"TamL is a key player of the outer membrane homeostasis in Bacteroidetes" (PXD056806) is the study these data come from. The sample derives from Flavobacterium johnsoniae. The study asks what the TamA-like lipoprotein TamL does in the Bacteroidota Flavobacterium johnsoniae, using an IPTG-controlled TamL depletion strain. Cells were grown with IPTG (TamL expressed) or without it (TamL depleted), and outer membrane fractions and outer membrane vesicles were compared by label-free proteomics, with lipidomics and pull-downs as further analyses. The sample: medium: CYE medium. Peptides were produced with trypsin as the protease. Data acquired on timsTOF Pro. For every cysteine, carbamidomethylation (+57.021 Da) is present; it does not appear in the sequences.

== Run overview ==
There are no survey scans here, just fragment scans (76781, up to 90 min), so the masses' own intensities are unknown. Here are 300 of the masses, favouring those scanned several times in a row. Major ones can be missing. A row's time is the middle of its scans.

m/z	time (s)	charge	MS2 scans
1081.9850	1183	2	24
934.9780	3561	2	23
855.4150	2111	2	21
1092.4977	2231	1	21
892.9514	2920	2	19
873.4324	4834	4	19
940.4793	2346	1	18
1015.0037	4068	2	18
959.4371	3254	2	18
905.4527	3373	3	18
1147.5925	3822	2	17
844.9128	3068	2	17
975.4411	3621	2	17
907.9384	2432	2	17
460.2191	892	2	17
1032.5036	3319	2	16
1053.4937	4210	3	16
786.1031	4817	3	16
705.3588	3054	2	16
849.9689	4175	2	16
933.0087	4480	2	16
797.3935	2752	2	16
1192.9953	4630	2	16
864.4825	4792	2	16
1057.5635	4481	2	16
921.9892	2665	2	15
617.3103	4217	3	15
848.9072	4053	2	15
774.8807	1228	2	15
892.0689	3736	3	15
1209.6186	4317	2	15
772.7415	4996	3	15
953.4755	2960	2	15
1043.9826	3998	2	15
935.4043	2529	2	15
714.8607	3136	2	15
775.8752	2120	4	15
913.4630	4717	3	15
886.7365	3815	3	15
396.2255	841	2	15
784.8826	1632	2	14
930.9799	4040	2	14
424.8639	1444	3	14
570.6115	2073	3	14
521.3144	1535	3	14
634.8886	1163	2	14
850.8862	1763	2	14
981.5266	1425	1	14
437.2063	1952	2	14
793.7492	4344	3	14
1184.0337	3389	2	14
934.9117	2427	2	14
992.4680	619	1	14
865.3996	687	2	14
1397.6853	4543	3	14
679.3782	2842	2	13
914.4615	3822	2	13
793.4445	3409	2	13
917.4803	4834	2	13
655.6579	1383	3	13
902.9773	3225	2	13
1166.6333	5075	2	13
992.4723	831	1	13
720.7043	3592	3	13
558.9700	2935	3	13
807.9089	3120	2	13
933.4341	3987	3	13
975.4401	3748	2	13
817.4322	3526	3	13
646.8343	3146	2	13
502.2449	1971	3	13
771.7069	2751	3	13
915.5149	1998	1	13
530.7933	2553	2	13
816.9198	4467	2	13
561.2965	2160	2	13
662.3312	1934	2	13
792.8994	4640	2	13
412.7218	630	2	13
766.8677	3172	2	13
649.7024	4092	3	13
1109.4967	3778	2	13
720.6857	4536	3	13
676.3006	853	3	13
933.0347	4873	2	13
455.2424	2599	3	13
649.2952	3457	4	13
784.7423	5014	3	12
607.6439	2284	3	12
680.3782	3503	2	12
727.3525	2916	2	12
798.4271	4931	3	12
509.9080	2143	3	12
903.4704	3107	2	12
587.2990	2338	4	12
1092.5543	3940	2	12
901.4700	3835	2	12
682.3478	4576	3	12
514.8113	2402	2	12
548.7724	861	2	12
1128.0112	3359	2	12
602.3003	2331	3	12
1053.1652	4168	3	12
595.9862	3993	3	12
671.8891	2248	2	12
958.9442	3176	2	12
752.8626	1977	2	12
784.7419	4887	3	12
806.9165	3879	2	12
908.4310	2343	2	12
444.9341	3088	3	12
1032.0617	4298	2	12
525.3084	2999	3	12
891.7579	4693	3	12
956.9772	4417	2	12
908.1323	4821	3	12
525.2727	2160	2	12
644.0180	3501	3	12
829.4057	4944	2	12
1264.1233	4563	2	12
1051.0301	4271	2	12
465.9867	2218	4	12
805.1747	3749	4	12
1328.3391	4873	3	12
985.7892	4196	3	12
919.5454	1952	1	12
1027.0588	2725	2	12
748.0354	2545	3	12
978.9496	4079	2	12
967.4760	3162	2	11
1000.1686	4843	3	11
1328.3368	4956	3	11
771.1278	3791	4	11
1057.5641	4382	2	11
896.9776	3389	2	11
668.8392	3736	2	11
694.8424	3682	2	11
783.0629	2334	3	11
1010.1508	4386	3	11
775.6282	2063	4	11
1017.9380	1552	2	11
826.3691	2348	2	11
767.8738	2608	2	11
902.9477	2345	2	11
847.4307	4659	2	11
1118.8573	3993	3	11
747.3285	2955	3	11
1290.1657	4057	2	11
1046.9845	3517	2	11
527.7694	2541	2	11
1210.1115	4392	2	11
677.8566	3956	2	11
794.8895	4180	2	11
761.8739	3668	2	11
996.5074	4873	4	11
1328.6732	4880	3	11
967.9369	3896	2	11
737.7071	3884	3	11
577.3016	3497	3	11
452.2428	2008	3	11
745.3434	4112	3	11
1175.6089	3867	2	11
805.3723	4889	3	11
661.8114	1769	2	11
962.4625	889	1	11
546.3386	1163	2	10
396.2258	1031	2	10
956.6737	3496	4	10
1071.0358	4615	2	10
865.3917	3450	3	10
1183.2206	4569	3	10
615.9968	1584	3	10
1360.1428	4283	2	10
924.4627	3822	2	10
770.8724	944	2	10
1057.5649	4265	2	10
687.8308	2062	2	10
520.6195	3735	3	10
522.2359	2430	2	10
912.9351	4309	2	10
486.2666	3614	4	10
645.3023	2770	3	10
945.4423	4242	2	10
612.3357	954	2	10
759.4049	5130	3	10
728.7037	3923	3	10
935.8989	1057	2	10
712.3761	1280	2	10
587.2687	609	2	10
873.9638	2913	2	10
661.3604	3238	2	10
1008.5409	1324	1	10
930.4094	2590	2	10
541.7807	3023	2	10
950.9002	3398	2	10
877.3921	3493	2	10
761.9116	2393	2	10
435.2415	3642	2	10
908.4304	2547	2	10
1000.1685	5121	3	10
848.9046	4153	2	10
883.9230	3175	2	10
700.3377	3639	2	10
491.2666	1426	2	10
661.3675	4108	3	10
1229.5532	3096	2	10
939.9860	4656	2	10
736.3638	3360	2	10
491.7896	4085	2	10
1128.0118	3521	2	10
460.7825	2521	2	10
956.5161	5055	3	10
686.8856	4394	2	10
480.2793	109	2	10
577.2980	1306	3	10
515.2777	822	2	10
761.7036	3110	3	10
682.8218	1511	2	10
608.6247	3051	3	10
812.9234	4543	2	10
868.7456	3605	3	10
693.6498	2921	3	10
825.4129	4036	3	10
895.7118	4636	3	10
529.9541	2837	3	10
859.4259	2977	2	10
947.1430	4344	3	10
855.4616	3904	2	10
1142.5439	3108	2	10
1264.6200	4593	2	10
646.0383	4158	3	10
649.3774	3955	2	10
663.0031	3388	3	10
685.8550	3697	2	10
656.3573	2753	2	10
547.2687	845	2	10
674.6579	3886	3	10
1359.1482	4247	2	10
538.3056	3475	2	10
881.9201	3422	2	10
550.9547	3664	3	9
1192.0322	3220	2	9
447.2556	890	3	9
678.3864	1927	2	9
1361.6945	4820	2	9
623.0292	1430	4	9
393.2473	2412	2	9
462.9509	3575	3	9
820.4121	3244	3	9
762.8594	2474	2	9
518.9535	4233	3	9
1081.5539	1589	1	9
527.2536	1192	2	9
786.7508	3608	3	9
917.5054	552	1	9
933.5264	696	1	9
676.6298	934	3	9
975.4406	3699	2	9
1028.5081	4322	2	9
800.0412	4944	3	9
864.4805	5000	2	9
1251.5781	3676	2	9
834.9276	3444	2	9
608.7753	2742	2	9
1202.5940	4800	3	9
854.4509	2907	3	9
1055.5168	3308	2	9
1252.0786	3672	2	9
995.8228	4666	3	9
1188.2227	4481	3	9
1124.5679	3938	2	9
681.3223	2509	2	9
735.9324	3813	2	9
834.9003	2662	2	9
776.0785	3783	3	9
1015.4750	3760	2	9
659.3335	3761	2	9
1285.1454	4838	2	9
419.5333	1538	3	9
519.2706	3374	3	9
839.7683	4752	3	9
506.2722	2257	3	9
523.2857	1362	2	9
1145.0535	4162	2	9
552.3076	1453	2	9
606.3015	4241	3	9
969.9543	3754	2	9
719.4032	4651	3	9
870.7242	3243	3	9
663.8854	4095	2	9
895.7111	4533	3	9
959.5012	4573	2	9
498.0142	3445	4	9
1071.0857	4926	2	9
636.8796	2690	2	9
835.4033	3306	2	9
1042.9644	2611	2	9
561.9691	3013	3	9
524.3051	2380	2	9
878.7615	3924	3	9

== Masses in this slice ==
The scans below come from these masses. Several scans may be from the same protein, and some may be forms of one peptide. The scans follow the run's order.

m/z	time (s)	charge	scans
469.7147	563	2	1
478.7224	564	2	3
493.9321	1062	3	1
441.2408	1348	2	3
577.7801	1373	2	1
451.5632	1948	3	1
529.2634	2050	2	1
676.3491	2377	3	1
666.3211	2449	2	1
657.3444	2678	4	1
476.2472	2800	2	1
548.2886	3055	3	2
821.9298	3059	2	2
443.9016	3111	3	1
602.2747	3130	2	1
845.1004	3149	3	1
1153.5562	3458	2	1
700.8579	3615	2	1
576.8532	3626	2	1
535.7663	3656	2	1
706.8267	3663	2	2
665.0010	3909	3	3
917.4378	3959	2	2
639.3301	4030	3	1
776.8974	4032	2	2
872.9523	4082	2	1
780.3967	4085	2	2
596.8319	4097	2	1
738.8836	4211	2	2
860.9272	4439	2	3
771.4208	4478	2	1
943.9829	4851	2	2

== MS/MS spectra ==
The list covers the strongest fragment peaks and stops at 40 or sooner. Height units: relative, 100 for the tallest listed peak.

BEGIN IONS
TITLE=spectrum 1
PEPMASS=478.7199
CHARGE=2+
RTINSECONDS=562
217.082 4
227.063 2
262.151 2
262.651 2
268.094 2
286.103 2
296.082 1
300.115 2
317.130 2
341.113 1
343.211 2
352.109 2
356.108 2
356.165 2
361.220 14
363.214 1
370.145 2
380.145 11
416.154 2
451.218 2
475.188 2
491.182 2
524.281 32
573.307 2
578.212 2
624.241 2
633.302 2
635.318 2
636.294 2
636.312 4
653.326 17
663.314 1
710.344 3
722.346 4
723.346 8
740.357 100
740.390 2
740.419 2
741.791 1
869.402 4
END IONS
Peak labels: y2 262.15, y3 361.22, y4 524.28, y5 653.33, y6 740.36, y7 869.40, b2 217.08, y3-H2O 343.21, y5-H2O 635.32, y5-NH3 636.29, y6-H2O 722.35, b3-H2O 286.10, b5-H2O 578.21, int. SEY 380.15
Putative IDs:
- SESEYVSR 99%

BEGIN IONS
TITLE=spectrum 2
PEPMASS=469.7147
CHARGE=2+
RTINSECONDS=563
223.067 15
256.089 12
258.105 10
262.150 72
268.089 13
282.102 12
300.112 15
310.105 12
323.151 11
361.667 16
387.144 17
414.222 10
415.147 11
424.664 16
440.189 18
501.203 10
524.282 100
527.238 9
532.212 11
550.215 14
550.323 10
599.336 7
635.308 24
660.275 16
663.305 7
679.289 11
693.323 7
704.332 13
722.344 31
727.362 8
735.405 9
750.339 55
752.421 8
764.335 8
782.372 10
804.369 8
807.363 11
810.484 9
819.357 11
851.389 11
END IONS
Against scan 1, the neutral mass is about 18.01 Da lighter. Shared peaks include that scan's y2 and y4. Moved by the same mass: that scan's y5 to 635.31, y6 to 722.34, y7 to 851.39.
Peak labels: y2 262.15, y4 524.28, y5 635.31, y6 722.34, y7 851.39, b4 415.15, y6-H2O 704.33
Putative IDs:
- SESE[Dehydrated]YVSR 60%
- SES[Dehydrated]EYVSR 25%

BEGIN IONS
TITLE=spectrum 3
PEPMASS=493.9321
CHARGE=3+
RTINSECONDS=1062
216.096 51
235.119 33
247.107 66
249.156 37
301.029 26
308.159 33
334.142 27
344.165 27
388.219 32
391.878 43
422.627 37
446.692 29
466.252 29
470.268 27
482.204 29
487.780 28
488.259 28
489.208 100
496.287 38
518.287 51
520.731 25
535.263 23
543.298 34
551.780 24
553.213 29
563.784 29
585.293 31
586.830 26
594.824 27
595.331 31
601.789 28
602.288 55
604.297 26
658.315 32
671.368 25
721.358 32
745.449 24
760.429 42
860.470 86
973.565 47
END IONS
Peak labels: y4 518.29, y7 860.47, y8 973.57, y10++ 594.82, b6 721.36, b4-H2O 489.21, b5-H2O 602.29, prec-NH3+++ 488.26, y10++ isotope 595.33
Putative IDs:
- QYSQLTQIHHPK 90%

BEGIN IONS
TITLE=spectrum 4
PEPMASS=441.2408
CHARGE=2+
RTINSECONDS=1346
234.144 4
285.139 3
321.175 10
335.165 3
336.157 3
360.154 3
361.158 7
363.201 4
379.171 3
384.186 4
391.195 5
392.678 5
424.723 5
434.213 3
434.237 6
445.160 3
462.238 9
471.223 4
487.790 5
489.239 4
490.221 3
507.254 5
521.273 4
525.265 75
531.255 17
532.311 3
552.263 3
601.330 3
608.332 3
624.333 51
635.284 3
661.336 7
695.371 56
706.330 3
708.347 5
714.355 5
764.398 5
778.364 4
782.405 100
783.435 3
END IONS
Peak labels: y2 234.14, y3 321.18, y5 525.27, y6 624.33, y7 695.37, y8 782.41, y5-H2O 507.25, y8-H2O 764.40, int. VGFS 391.20
Putative IDs:
- VSAVGFSSK 99%

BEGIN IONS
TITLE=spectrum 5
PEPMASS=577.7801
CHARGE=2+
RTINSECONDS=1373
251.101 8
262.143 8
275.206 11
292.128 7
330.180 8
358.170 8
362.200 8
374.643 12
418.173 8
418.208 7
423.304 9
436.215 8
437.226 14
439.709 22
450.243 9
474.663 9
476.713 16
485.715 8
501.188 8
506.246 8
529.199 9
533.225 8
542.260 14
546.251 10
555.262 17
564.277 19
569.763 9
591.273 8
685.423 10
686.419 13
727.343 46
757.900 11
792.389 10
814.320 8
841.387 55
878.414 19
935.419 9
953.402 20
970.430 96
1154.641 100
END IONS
Peak labels: y4 436.22, y5 564.28, y6 727.34, y7 841.39, y8 970.43, y8++ 485.72, y9++ 542.26, b5 591.27, y4-H2O 418.21, y8-NH3 953.40, y8-H2O++ 476.71, int. YQ 292.13, int. QTGM 418.17
Putative IDs:
- ALENYQTGMK 99%

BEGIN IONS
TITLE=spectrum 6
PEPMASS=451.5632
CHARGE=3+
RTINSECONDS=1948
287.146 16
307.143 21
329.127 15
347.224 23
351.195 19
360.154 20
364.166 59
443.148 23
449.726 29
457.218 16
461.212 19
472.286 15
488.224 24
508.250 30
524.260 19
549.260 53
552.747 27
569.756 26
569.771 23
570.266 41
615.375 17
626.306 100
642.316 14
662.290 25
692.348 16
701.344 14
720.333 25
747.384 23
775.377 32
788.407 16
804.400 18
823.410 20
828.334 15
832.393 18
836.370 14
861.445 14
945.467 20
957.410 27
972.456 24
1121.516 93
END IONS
Peak labels: y2 307.14, y3 364.17, y6 720.33, y9++ 569.77, y10++ 626.31, y9-NH3 1121.52
Putative IDs:
- TLFRDENLGCK 90%

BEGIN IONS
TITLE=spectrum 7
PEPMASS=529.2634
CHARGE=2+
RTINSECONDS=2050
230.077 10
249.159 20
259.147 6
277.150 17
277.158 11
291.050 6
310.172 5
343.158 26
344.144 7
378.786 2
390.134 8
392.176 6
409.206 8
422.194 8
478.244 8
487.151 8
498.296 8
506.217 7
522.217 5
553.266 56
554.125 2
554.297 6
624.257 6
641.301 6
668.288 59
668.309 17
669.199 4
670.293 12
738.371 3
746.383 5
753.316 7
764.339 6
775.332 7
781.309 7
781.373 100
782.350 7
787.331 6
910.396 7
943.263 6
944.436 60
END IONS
Peak labels: y4 553.27, y5 668.29, y6 781.37, y7 944.44, b2 277.16, y3-NH3 422.19, y6-NH3 764.34, b2-H2O 259.15, a2 249.16, int. DN 230.08, int. LDN 343.16
Putative IDs:
- IYLDNYEK 99%

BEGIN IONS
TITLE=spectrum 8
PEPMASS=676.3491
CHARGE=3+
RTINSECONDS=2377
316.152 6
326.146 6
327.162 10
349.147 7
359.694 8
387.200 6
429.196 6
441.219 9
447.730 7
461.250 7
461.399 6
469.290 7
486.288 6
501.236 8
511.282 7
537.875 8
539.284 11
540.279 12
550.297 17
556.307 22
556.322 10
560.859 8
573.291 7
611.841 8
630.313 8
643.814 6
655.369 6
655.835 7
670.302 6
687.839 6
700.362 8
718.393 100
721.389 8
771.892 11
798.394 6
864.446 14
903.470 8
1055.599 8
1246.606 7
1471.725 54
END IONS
Peak labels: y6 550.30, y8 718.39, y8++ 359.69, y10 903.47, y13++ 573.29, y14 1246.61, y15++ 687.84, y16 1471.73, y17++ 771.89, b6 556.31, y18-H2O++ 798.39, b6-NH3 539.28, b9-H2O 864.45
Putative IDs:
- VSNIAAPQTGGQGQPAGGAFAK 90%

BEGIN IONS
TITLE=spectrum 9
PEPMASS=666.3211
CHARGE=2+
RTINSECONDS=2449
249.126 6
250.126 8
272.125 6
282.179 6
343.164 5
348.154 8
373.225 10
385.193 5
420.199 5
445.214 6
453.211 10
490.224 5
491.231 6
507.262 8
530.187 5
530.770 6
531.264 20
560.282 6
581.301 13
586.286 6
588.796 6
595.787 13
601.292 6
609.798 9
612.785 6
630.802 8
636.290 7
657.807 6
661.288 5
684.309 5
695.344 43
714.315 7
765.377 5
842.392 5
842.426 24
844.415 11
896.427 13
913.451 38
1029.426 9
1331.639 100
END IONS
Peak labels: y4 581.30, y5 695.34, y7 913.45, y8++ 530.77, y10++ 630.80, b3 272.13, b5 490.22, b9 1029.43, y7-NH3 896.43, y9-H2O++ 586.29, prec-NH3++ 657.81, prec 1331.64, int. AEF 348.15
Putative IDs:
- AAEFAFNYDRK 99%

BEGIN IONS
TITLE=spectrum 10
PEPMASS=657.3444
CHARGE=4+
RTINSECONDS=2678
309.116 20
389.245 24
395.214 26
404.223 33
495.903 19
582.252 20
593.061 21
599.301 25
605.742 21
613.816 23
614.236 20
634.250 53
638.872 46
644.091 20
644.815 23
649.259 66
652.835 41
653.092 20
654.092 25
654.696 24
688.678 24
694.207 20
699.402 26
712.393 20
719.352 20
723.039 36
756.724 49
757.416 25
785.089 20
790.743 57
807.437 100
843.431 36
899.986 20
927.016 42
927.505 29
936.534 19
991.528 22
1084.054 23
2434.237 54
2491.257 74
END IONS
Peak labels: y3 389.25, y7 807.44, y7++ 404.22, y11++ 638.87, y16++ 927.02, y19++ 1084.05, y19+++ 723.04, y20+++ 756.72, y21++++ 593.06, y7-H2O++ 395.21, b23-H2O 2434.24, prec-H2O++++ 652.84, prec-NH3++++ 653.09
Putative IDs:
- VGTTTDAQGNYEIKNVKPGTYTIR 90%

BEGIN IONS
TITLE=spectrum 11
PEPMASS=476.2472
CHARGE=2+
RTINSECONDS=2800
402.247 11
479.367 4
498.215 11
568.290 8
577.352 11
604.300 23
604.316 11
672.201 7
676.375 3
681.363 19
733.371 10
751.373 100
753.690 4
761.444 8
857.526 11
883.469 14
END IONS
Peak labels: y3 402.25, y5 604.30, y6 751.37, y6-H2O 733.37
Putative IDs:
- SLFSDNIR 90%

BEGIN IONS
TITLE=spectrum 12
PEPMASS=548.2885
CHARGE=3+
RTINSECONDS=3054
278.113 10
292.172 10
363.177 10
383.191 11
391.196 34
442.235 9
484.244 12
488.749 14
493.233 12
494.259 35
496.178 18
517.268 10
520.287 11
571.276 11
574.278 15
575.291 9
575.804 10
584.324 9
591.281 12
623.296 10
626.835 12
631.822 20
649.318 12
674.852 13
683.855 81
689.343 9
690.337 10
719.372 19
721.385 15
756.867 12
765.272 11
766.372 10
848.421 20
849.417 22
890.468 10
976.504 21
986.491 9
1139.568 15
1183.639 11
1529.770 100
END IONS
Peak labels: y4 494.26, y6 719.37, y7 848.42, y8 976.50, y8++ 488.75, y9 1139.57, y10++ 626.84, y11++ 683.86, y12 1529.77, b3 391.20, b9++ 575.29, y11-H2O++ 674.85, y12-NH3++ 756.87, int. YN 278.11
Putative IDs:
- IYNIYKEPQEAFK 99%

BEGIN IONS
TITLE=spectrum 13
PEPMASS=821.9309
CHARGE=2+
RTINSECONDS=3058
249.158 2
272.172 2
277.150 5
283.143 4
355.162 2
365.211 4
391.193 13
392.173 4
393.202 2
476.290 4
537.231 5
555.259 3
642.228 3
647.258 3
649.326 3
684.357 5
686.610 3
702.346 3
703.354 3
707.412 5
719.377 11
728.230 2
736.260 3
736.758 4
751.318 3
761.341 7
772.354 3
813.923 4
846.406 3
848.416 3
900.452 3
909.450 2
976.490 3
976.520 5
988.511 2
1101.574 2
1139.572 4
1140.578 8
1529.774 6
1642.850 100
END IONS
The same neutral mass as scan 12, at another charge and at about the same time. Shared peaks include that scan's b3, y6, y7, y8, y9 and y12.
Peak labels: y3 365.21, y6 719.38, y7 848.42, y8 976.52, y9 1139.57, y12 1529.77, b2 277.15, b3 391.19, y6-NH3 702.35, b5-H2O 649.33, a2 249.16, prec 1642.85, int. EPQ 355.16
Putative IDs:
- IYNIYKEPQEAFK 99%

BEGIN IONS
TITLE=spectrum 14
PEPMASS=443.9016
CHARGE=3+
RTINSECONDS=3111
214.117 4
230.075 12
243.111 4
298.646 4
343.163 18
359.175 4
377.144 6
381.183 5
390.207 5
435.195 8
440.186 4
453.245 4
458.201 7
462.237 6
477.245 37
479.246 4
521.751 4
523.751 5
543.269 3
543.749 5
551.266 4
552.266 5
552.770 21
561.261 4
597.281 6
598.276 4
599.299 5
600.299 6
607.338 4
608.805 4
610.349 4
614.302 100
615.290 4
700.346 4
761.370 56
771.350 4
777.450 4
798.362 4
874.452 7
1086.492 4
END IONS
Peak labels: y3 390.21, y4 477.25, y5 614.30, y6 761.37, y6++ 381.18, y7 874.45, y9++ 523.75, y10++ 552.27, y11++ 608.81, y5-NH3 597.28, y5-H2O++ 298.65, y10-NH3 1086.49, y10-H2O++ 543.27, y10-NH3++ 543.75, y11-NH3++ 600.30, int. GGD 230.08, int. IGGD 343.16, int. HSTN 440.19
Putative IDs:
- LIGGDLFHSTNR 99%

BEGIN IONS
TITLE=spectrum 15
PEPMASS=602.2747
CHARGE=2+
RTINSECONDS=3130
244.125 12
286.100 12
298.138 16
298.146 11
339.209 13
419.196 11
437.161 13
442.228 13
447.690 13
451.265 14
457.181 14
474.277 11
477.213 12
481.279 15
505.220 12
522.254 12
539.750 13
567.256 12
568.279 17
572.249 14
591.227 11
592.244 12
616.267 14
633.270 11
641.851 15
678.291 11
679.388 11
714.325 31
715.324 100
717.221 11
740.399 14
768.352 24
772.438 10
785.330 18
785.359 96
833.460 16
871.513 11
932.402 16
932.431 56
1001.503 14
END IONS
Peak labels: y4 567.26, y5 714.33, y6 785.36, y7 932.43, b4 419.20
Putative IDs:
- AAEFAFNYDR 90%

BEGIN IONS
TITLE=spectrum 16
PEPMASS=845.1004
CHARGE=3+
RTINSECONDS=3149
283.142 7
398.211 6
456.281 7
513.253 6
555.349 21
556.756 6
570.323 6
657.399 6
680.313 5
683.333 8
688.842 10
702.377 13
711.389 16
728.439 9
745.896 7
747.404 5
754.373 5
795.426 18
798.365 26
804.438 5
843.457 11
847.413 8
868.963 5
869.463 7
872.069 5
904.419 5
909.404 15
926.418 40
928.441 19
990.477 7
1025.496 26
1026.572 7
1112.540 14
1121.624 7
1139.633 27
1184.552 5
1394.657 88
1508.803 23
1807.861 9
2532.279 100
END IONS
Peak labels: y6 683.33, y7 798.37, y8 926.42, y9 1025.50, y9++ 513.25, y10 1112.54, y10++ 556.76, y13 1394.66, y14++ 754.37, b4 456.28, b5 555.35, b11 1139.63, b11++ 570.32, b14++ 711.39, b15 1508.80, b16++ 804.44, y8-NH3 909.40, b11-H2O 1121.62, b14-H2O++ 702.38, b15-H2O++ 745.90, b16-H2O++ 795.43, int. PNA 283.14
Putative IDs:
- VKDIVTADPSLPNASVQN[Deamidated]GTQYSK 90%

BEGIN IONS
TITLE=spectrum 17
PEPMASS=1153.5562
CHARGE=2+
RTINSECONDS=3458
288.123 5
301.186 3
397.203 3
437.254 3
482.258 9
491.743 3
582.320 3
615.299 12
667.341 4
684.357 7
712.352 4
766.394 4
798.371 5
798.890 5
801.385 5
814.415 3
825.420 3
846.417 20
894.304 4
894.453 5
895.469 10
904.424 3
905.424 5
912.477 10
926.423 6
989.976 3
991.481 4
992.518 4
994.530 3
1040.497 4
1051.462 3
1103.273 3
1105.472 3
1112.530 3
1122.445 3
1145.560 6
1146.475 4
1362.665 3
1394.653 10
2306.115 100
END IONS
Relative to scan 16, the neutral mass is about 227.18 Da lighter. The peaks in common include scan 16's y7, y8, y10 and y13.
Peak labels: y3 397.20, y7 798.37, y8 926.42, y10 1112.53, y13 1394.65, y16++ 846.42, y19++ 989.98, b6 615.30, b7 712.35, b9 912.48, b5-H2O 482.26, b9-H2O 894.45, a7 684.36, prec 2306.12
Putative IDs:
- DIVTADPSLPNASVQN[Deamidated]GTQYSK 70%
- DIVTADPSLPNASVQNGTQ[Deamidated]YSK 10%

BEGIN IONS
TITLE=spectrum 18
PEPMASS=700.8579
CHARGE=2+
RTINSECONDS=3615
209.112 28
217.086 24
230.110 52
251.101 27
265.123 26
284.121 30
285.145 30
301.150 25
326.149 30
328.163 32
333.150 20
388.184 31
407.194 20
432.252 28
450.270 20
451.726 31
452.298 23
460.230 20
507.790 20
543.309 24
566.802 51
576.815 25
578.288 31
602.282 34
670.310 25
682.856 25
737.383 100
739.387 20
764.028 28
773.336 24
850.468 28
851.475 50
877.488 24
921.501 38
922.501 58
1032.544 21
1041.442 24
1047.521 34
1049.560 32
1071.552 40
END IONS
Peak labels: y4 450.27, y7 737.38, y8 850.47, y9 921.50, y10 1049.56, b2 251.10, y11-H2O++ 566.80, int. TQA 301.15, int. STQA 388.18
Putative IDs:
- YSTQAIAESVGFK 99%

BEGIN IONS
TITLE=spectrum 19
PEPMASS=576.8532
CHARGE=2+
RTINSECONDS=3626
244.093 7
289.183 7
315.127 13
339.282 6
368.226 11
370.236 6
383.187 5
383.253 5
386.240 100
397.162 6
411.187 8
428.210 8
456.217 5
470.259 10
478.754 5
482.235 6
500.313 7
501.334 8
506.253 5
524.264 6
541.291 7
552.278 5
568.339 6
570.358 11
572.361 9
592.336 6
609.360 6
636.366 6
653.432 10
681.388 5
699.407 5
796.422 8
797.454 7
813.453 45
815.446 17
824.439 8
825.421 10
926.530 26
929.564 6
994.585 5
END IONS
Peak labels: y3 289.18, y4 386.24, y6 570.36, y7 699.41, y8 813.45, y9 926.53, y4-H2O 368.23, y7-H2O 681.39, y8-NH3 796.42, b6-H2O 636.37, prec-NH3++ 568.34, int. NE 244.09, int. NEA 315.13, int. LINE 470.26
Putative IDs:
- LLINEAIPAAK 99%

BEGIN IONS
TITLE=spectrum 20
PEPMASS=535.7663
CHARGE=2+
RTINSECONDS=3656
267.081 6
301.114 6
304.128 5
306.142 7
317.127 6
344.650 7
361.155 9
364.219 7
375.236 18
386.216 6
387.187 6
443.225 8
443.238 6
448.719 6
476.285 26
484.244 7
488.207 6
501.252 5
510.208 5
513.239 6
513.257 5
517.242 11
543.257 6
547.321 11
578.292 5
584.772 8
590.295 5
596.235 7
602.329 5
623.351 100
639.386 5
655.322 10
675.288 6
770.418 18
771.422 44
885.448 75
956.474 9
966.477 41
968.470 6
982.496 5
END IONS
Peak labels: y3 375.24, y4 476.29, y5 623.35, y6 770.42, y7 885.45, y7++ 443.23, y8 956.47, b3 301.11
Putative IDs:
- NADFFTLSR 99%

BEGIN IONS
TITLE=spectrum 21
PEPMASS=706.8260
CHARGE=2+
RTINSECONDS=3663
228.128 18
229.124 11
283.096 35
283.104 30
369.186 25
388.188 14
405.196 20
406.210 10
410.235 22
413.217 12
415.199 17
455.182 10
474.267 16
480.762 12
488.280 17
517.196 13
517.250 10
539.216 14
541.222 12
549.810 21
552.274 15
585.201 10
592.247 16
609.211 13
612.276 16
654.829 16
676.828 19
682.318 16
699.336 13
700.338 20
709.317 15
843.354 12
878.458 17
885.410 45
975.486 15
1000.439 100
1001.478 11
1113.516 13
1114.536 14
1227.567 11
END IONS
Peak labels: y4 552.27, y5 699.34, y7 885.41, y8 1000.44, y9 1113.52, y10 1227.57, b4 413.22, y3-NH3 388.19, y5-NH3 682.32, b3-NH3 283.10, b8-H2O 843.35
Putative IDs:
- NANIDDAFFETR 99%

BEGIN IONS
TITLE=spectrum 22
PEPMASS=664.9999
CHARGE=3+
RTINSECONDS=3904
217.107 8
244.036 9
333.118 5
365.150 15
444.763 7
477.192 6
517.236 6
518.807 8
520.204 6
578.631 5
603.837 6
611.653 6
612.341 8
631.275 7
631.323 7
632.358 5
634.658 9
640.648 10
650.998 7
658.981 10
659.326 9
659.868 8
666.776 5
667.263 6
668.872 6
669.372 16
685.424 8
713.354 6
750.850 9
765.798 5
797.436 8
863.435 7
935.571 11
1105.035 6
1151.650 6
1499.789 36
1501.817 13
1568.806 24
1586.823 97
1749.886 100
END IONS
Peak labels: y7 685.42, y9 935.57, y10++ 518.81, y11 1151.65, y13++ 668.87, y14 1499.79, y15 1586.82, y16 1749.89, y13-H2O++ 659.87, y15-H2O 1568.81, prec-NH3+++ 659.33, int. SYN 365.15
Putative IDs:
- GWYSYNADTHIISPIAGK 90%

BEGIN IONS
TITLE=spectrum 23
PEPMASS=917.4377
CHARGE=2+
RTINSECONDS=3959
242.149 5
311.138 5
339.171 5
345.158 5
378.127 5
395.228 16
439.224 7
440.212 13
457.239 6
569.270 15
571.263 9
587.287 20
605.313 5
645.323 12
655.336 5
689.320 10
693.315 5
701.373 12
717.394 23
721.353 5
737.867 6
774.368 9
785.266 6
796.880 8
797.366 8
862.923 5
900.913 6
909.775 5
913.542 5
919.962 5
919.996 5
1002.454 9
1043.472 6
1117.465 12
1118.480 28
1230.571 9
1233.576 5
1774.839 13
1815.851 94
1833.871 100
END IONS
Peak labels: y3 395.23, y5 645.32, y6 774.37, y8 1002.45, y9 1117.47, y10 1230.57, y11++ 689.32, y13++ 796.88, b2 242.15, b4 457.24, b6 717.39, b3-NH3 339.17, b4-H2O 439.22, b4-NH3 440.21, b5-NH3 587.29, b9-NH3 1043.47, prec 1833.87
Putative IDs:
- QLNTFIDNNESYFTK 99%

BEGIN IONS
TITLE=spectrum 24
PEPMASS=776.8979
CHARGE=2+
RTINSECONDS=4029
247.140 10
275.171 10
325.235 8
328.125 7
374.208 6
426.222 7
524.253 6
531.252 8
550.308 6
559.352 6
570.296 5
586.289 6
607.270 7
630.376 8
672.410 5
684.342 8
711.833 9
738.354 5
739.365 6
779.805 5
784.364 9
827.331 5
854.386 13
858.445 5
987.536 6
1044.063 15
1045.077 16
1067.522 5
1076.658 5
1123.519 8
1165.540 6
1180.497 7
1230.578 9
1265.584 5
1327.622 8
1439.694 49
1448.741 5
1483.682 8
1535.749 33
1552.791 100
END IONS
Peak labels: y2 275.17, y4 550.31, y6 738.35, y12 1439.69, y12-NH3++ 711.83, prec 1552.79
Putative IDs:
- IPIYNVDMGFQQK 90%

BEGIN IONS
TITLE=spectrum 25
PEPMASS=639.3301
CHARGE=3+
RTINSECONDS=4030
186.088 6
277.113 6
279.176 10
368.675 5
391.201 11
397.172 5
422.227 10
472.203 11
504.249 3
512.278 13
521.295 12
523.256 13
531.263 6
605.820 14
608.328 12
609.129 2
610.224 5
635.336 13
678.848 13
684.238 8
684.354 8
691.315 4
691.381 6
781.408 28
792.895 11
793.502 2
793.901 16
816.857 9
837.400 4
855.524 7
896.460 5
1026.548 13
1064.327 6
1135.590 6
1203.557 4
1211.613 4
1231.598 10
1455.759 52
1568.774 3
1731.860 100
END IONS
Peak labels: y4 422.23, y5 521.30, y6 684.35, y7 781.41, y7++ 391.20, y9++ 512.28, y12++ 678.85, y13 1455.76, y14++ 792.90, y15 1731.86, b10 1135.59, int. FEVF 523.26
Putative IDs:
- AIFEVFGEKNPYVSSTK 99%

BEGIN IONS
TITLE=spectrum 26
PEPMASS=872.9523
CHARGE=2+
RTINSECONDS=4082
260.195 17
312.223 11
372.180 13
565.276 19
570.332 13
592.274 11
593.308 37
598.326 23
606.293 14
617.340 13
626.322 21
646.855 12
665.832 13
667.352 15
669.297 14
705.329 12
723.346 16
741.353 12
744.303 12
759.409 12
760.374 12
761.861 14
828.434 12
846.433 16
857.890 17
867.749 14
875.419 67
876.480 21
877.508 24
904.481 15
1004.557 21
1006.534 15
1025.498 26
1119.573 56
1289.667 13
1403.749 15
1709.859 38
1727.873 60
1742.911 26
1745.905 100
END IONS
Peak labels: y7 593.31, y10 876.48, y12 1004.56, y13 1119.57, y15 1289.67, y16 1403.75, b6 626.32, b7 741.35, b7-H2O 723.35, a6 598.33
Putative IDs:
- NNLNGLN[Deamidated]GAAVLGGGFGAK 85%

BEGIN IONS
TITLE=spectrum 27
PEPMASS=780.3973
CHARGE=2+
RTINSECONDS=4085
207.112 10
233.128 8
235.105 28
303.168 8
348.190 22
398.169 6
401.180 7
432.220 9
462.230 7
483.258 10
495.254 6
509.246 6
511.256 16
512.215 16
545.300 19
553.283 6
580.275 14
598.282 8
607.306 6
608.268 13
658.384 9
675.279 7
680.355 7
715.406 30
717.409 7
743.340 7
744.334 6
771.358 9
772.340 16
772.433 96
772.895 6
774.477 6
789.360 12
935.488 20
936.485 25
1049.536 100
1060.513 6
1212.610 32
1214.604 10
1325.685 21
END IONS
Peak labels: y4 432.22, y5 545.30, y6 658.38, y7 715.41, y8 772.43, y9 935.49, y10 1049.54, y11 1212.61, y12 1325.69, b2 235.11, b3 348.19, b4 511.26, y11-NH3++ 598.28, b5-NH3 608.27, a2 207.11, a4 483.26
Putative IDs:
- AYLYNYGGLIEGAR 99%

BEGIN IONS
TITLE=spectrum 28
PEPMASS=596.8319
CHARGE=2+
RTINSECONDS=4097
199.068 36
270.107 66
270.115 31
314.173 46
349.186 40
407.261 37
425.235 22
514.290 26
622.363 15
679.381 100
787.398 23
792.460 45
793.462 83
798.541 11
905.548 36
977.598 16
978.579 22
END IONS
Peak labels: y3 407.26, y6 622.36, y7 679.38, y8 792.46, y9 905.55, b5 514.29, b2-H2O 199.07, b3-H2O 270.11
Putative IDs:
- DTALIGSGAIFK 90%

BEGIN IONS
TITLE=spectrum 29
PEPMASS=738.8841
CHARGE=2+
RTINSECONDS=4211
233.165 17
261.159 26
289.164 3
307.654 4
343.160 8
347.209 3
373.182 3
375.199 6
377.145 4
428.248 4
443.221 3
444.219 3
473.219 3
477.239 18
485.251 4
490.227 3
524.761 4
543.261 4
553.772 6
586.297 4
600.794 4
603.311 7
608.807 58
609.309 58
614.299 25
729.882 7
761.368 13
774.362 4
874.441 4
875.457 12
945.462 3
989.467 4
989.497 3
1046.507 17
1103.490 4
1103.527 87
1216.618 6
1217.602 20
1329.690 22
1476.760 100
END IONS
Relative to scan 14, the neutral mass is about 147.07 Da heavier. Shared peaks include that scan's y4, y5, y6, y7 and y11++.
Peak labels: y2 289.16, y4 477.24, y5 614.30, y6 761.37, y7 874.44, y8 989.47, y9 1046.51, y10 1103.53, y11 1216.62, y11++ 608.81, y12 1329.69, b2 261.16, b6 603.31, y3-NH3 373.18, y10-H2O++ 543.26, a2 233.17, prec-H2O++ 729.88, prec 1476.76, int. IGGD 343.16, int. LFHS 485.25, y11++ isotope 609.31
Putative IDs:
- FLIGGDLFHSTNR 99%

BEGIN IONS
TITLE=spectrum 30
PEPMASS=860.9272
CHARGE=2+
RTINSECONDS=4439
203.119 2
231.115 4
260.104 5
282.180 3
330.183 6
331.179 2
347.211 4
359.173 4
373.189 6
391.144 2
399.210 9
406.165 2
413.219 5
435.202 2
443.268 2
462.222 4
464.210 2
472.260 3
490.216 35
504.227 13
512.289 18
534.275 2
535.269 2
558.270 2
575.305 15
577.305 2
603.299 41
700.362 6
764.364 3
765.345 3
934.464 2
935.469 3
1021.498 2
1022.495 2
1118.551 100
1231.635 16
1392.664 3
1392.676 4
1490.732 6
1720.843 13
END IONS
Peak labels: y3 435.20, y4 534.28, y6 764.36, y8 934.46, y9 1021.50, y10 1118.55, y11 1231.64, y13 1490.73, b2 231.12, b3 330.18, b4 490.22, b5 603.30, a2 203.12, a4 462.22, a5 575.31, prec 1720.84, int. VC 260.10, int. VVC 359.17, int. VCI 373.19, int. VVCI 472.26, y9 isotope 1022.50
Putative IDs:
- MVVCIPSGITEVEMR 99%

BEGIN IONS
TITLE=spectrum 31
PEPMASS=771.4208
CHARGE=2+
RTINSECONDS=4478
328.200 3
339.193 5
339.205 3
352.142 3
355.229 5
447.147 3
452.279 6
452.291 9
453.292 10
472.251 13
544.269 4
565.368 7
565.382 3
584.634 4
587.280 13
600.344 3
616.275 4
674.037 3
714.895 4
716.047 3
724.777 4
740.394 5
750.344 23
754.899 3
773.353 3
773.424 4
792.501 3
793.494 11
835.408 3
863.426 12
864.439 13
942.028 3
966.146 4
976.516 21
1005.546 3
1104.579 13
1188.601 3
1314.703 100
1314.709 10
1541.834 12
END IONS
Peak labels: y4 472.25, y5 587.28, y6 750.34, y7 863.43, y8 976.52, y9 1104.58, y11 1314.70, b7 792.50, y9-NH3++ 544.27, prec 1541.83, int. PIQ 339.21, int. IPIQ 452.29
Putative IDs:
- NIPIQILYDPAER 99%

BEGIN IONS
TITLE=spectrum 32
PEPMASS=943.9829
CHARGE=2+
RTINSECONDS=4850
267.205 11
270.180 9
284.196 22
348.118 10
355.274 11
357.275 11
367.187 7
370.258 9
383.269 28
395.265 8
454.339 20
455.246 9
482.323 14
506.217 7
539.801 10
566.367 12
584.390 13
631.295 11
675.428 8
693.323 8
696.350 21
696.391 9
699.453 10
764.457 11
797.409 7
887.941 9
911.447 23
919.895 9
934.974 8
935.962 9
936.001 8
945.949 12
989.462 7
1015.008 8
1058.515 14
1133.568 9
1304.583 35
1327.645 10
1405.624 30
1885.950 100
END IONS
Peak labels: y6 696.35, y7 797.41, y8 911.45, y9 1058.52, y11 1304.58, y12 1405.62, b3 284.20, b4 383.27, prec-H2O++ 934.97, int. GLV 270.18
Putative IDs:
- LGLVVTDMFNTLESGYK 99%

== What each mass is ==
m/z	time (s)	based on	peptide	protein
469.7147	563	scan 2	SESE[Dehydrated]YVSR (site uncertain)	TonB-dependent siderophore receptor (A5FC34)
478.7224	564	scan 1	SESEYVSR	TonB-dependent siderophore receptor (A5FC34)
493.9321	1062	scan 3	QYSQLTQIHHPK	Glycosyltransferase involved in cell wall bisynthesis (A0A1M5HHV9)
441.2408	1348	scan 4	VSAVGFSSK	TonB-dependent siderophore receptor (A5FC34)
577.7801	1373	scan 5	ALENYQTGMK	Helix-turn-helix domain-containing protein (A0A1M5H1C5)
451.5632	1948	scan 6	TLFRDENLGCK	Nucleotide-diphospho-sugar transferase (A5FGX6)
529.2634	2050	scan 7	IYLDNYEK	Helix-turn-helix domain-containing protein (A0A1M5H1C5)
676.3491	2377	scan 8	VSNIAAPQTGGQGQPAGGAFAK	Hypothetical lipoprotein (A5FND4)
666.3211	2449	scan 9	AAEFAFNYDRK	Outer membrane receptor proteins, mostly Fe transport (A0A1M5IUG1)
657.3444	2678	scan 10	VGTTTDAQGNYEIKNVKPGTYTIR	TonB-dependent siderophore receptor (A5FC34)
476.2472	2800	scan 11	SLFSDNIR	XRE family transcriptional regulator (A0A1J7C9A1)
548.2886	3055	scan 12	IYNIYKEPQEAFK	Helix-turn-helix domain-containing protein (A0A1M5H1C5)
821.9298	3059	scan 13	IYNIYKEPQEAFK	Helix-turn-helix domain-containing protein (A0A1M5H1C5)
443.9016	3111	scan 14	LIGGDLFHSTNR	TonB-dependent siderophore receptor (A5FC34)
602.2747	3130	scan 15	AAEFAFNYDR	Outer membrane receptor proteins, mostly Fe transport (A0A1M5IUG1)
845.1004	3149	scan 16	VKDIVTADPSLPNASVQN[Deamidated]GTQYSK	TonB-dependent siderophore receptor (A5FC34)
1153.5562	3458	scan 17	DIVTADPSLPNASVQN[Deamidated]GTQYSK (uncertain)	TonB-dependent siderophore receptor (A5FC34), if the peptide is right
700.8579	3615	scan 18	YSTQAIAESVGFK	Helix-turn-helix domain-containing protein (A0A1M5H1C5)
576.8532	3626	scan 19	LLINEAIPAAK	histidine kinase (A0A1M5TDG4)
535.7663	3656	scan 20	NADFFTLSR	Nucleotide-diphospho-sugar transferase (A5FGX6)
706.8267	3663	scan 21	NANIDDAFFETR	3-oxoacyl-[acyl-carrier-protein] synthase 1 (A0A1M5HFP8)
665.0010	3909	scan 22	GWYSYNADTHIISPIAGK	Hypothetical lipoprotein (A5FND4)
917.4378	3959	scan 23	QLNTFIDNNESYFTK	Helix-turn-helix domain-containing protein (A0A1M5H1C5)
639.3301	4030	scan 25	AIFEVFGEKNPYVSSTK	3-oxoacyl-[acyl-carrier-protein] synthase 1 (A0A1M5HFP8)
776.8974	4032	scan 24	IPIYNVDMGFQQK	Outer membrane receptor proteins, mostly Fe transport (A0A1M5IUG1)
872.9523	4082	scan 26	NNLNGLN[Deamidated]GAAVLGGGFGAK	Outer membrane receptor proteins, mostly Fe transport (A0A1M5IUG1)
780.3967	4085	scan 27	AYLYNYGGLIEGAR	Helix-turn-helix domain-containing protein (A0A1M5H1C5)
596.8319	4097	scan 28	DTALIGSGAIFK	3-oxoacyl-[acyl-carrier-protein] synthase 1 (A0A1M5HFP8)
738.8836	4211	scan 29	FLIGGDLFHSTNR	TonB-dependent siderophore receptor (A5FC34)
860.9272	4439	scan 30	MVVCIPSGITEVEMR	mreB
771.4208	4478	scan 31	NIPIQILYDPAER	Glycosyltransferase involved in cell wall bisynthesis (A0A1M5HHV9)
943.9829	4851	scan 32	LGLVVTDMFNTLESGYK	Outer membrane receptor proteins, mostly Fe transport (A0A1M5IUG1)

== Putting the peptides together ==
- Scans 1, 2, 4, 10, 14, 16 and 29: 6 peptides of TonB-dependent siderophore receptor (Fjoh_4221, A5FC34). These scans cover residues 53-85, 125-132, 452-464 and 637-660 of its 795 residues. Scan 17 may belong here too.
- Scans 3 and 31: 2 peptides of Glycosyltransferase involved in cell wall bisynthesis (SAMN05444388_101868, A0A1M5HHV9). These scans cover residues 60-71 and 200-212 of its 395 residues.
- Scans 5, 7, 12, 13, 18, 23 and 27: 6 peptides of Helix-turn-helix domain-containing protein (SAMN05444388_101657, A0A1M5H1C5). These scans cover residues 108-121, 127-136, 173-187, 331-343, 347-354 and 549-561 of its 585 residues.
- Scans 6 and 20: 2 peptides of Nucleotide-diphospho-sugar transferase (Fjoh_2514, A5FGX6). These scans cover residues 72-82 and 277-285 of its 308 residues.
- Scans 8 and 22: 2 peptides of Hypothetical lipoprotein (Fjoh_0248, A5FND4). These scans cover residues 37-58 and 139-156 of its 206 residues.
- Scans 9, 15, 24, 26 and 32: 5 peptides of Outer membrane receptor proteins, mostly Fe transport (SAMN05444388_102258, A0A1M5IUG1). These scans cover residues 225-243, 364-374, 724-736 and 744-760 of its 803 residues.
- Scans 21, 25 and 28: 3 peptides of 3-oxoacyl-[acyl-carrier-protein] synthase 1 (SAMN05444388_101843, A0A1M5HFP8). These scans cover residues 87-98, 125-136 and 314-330 of its 411 residues.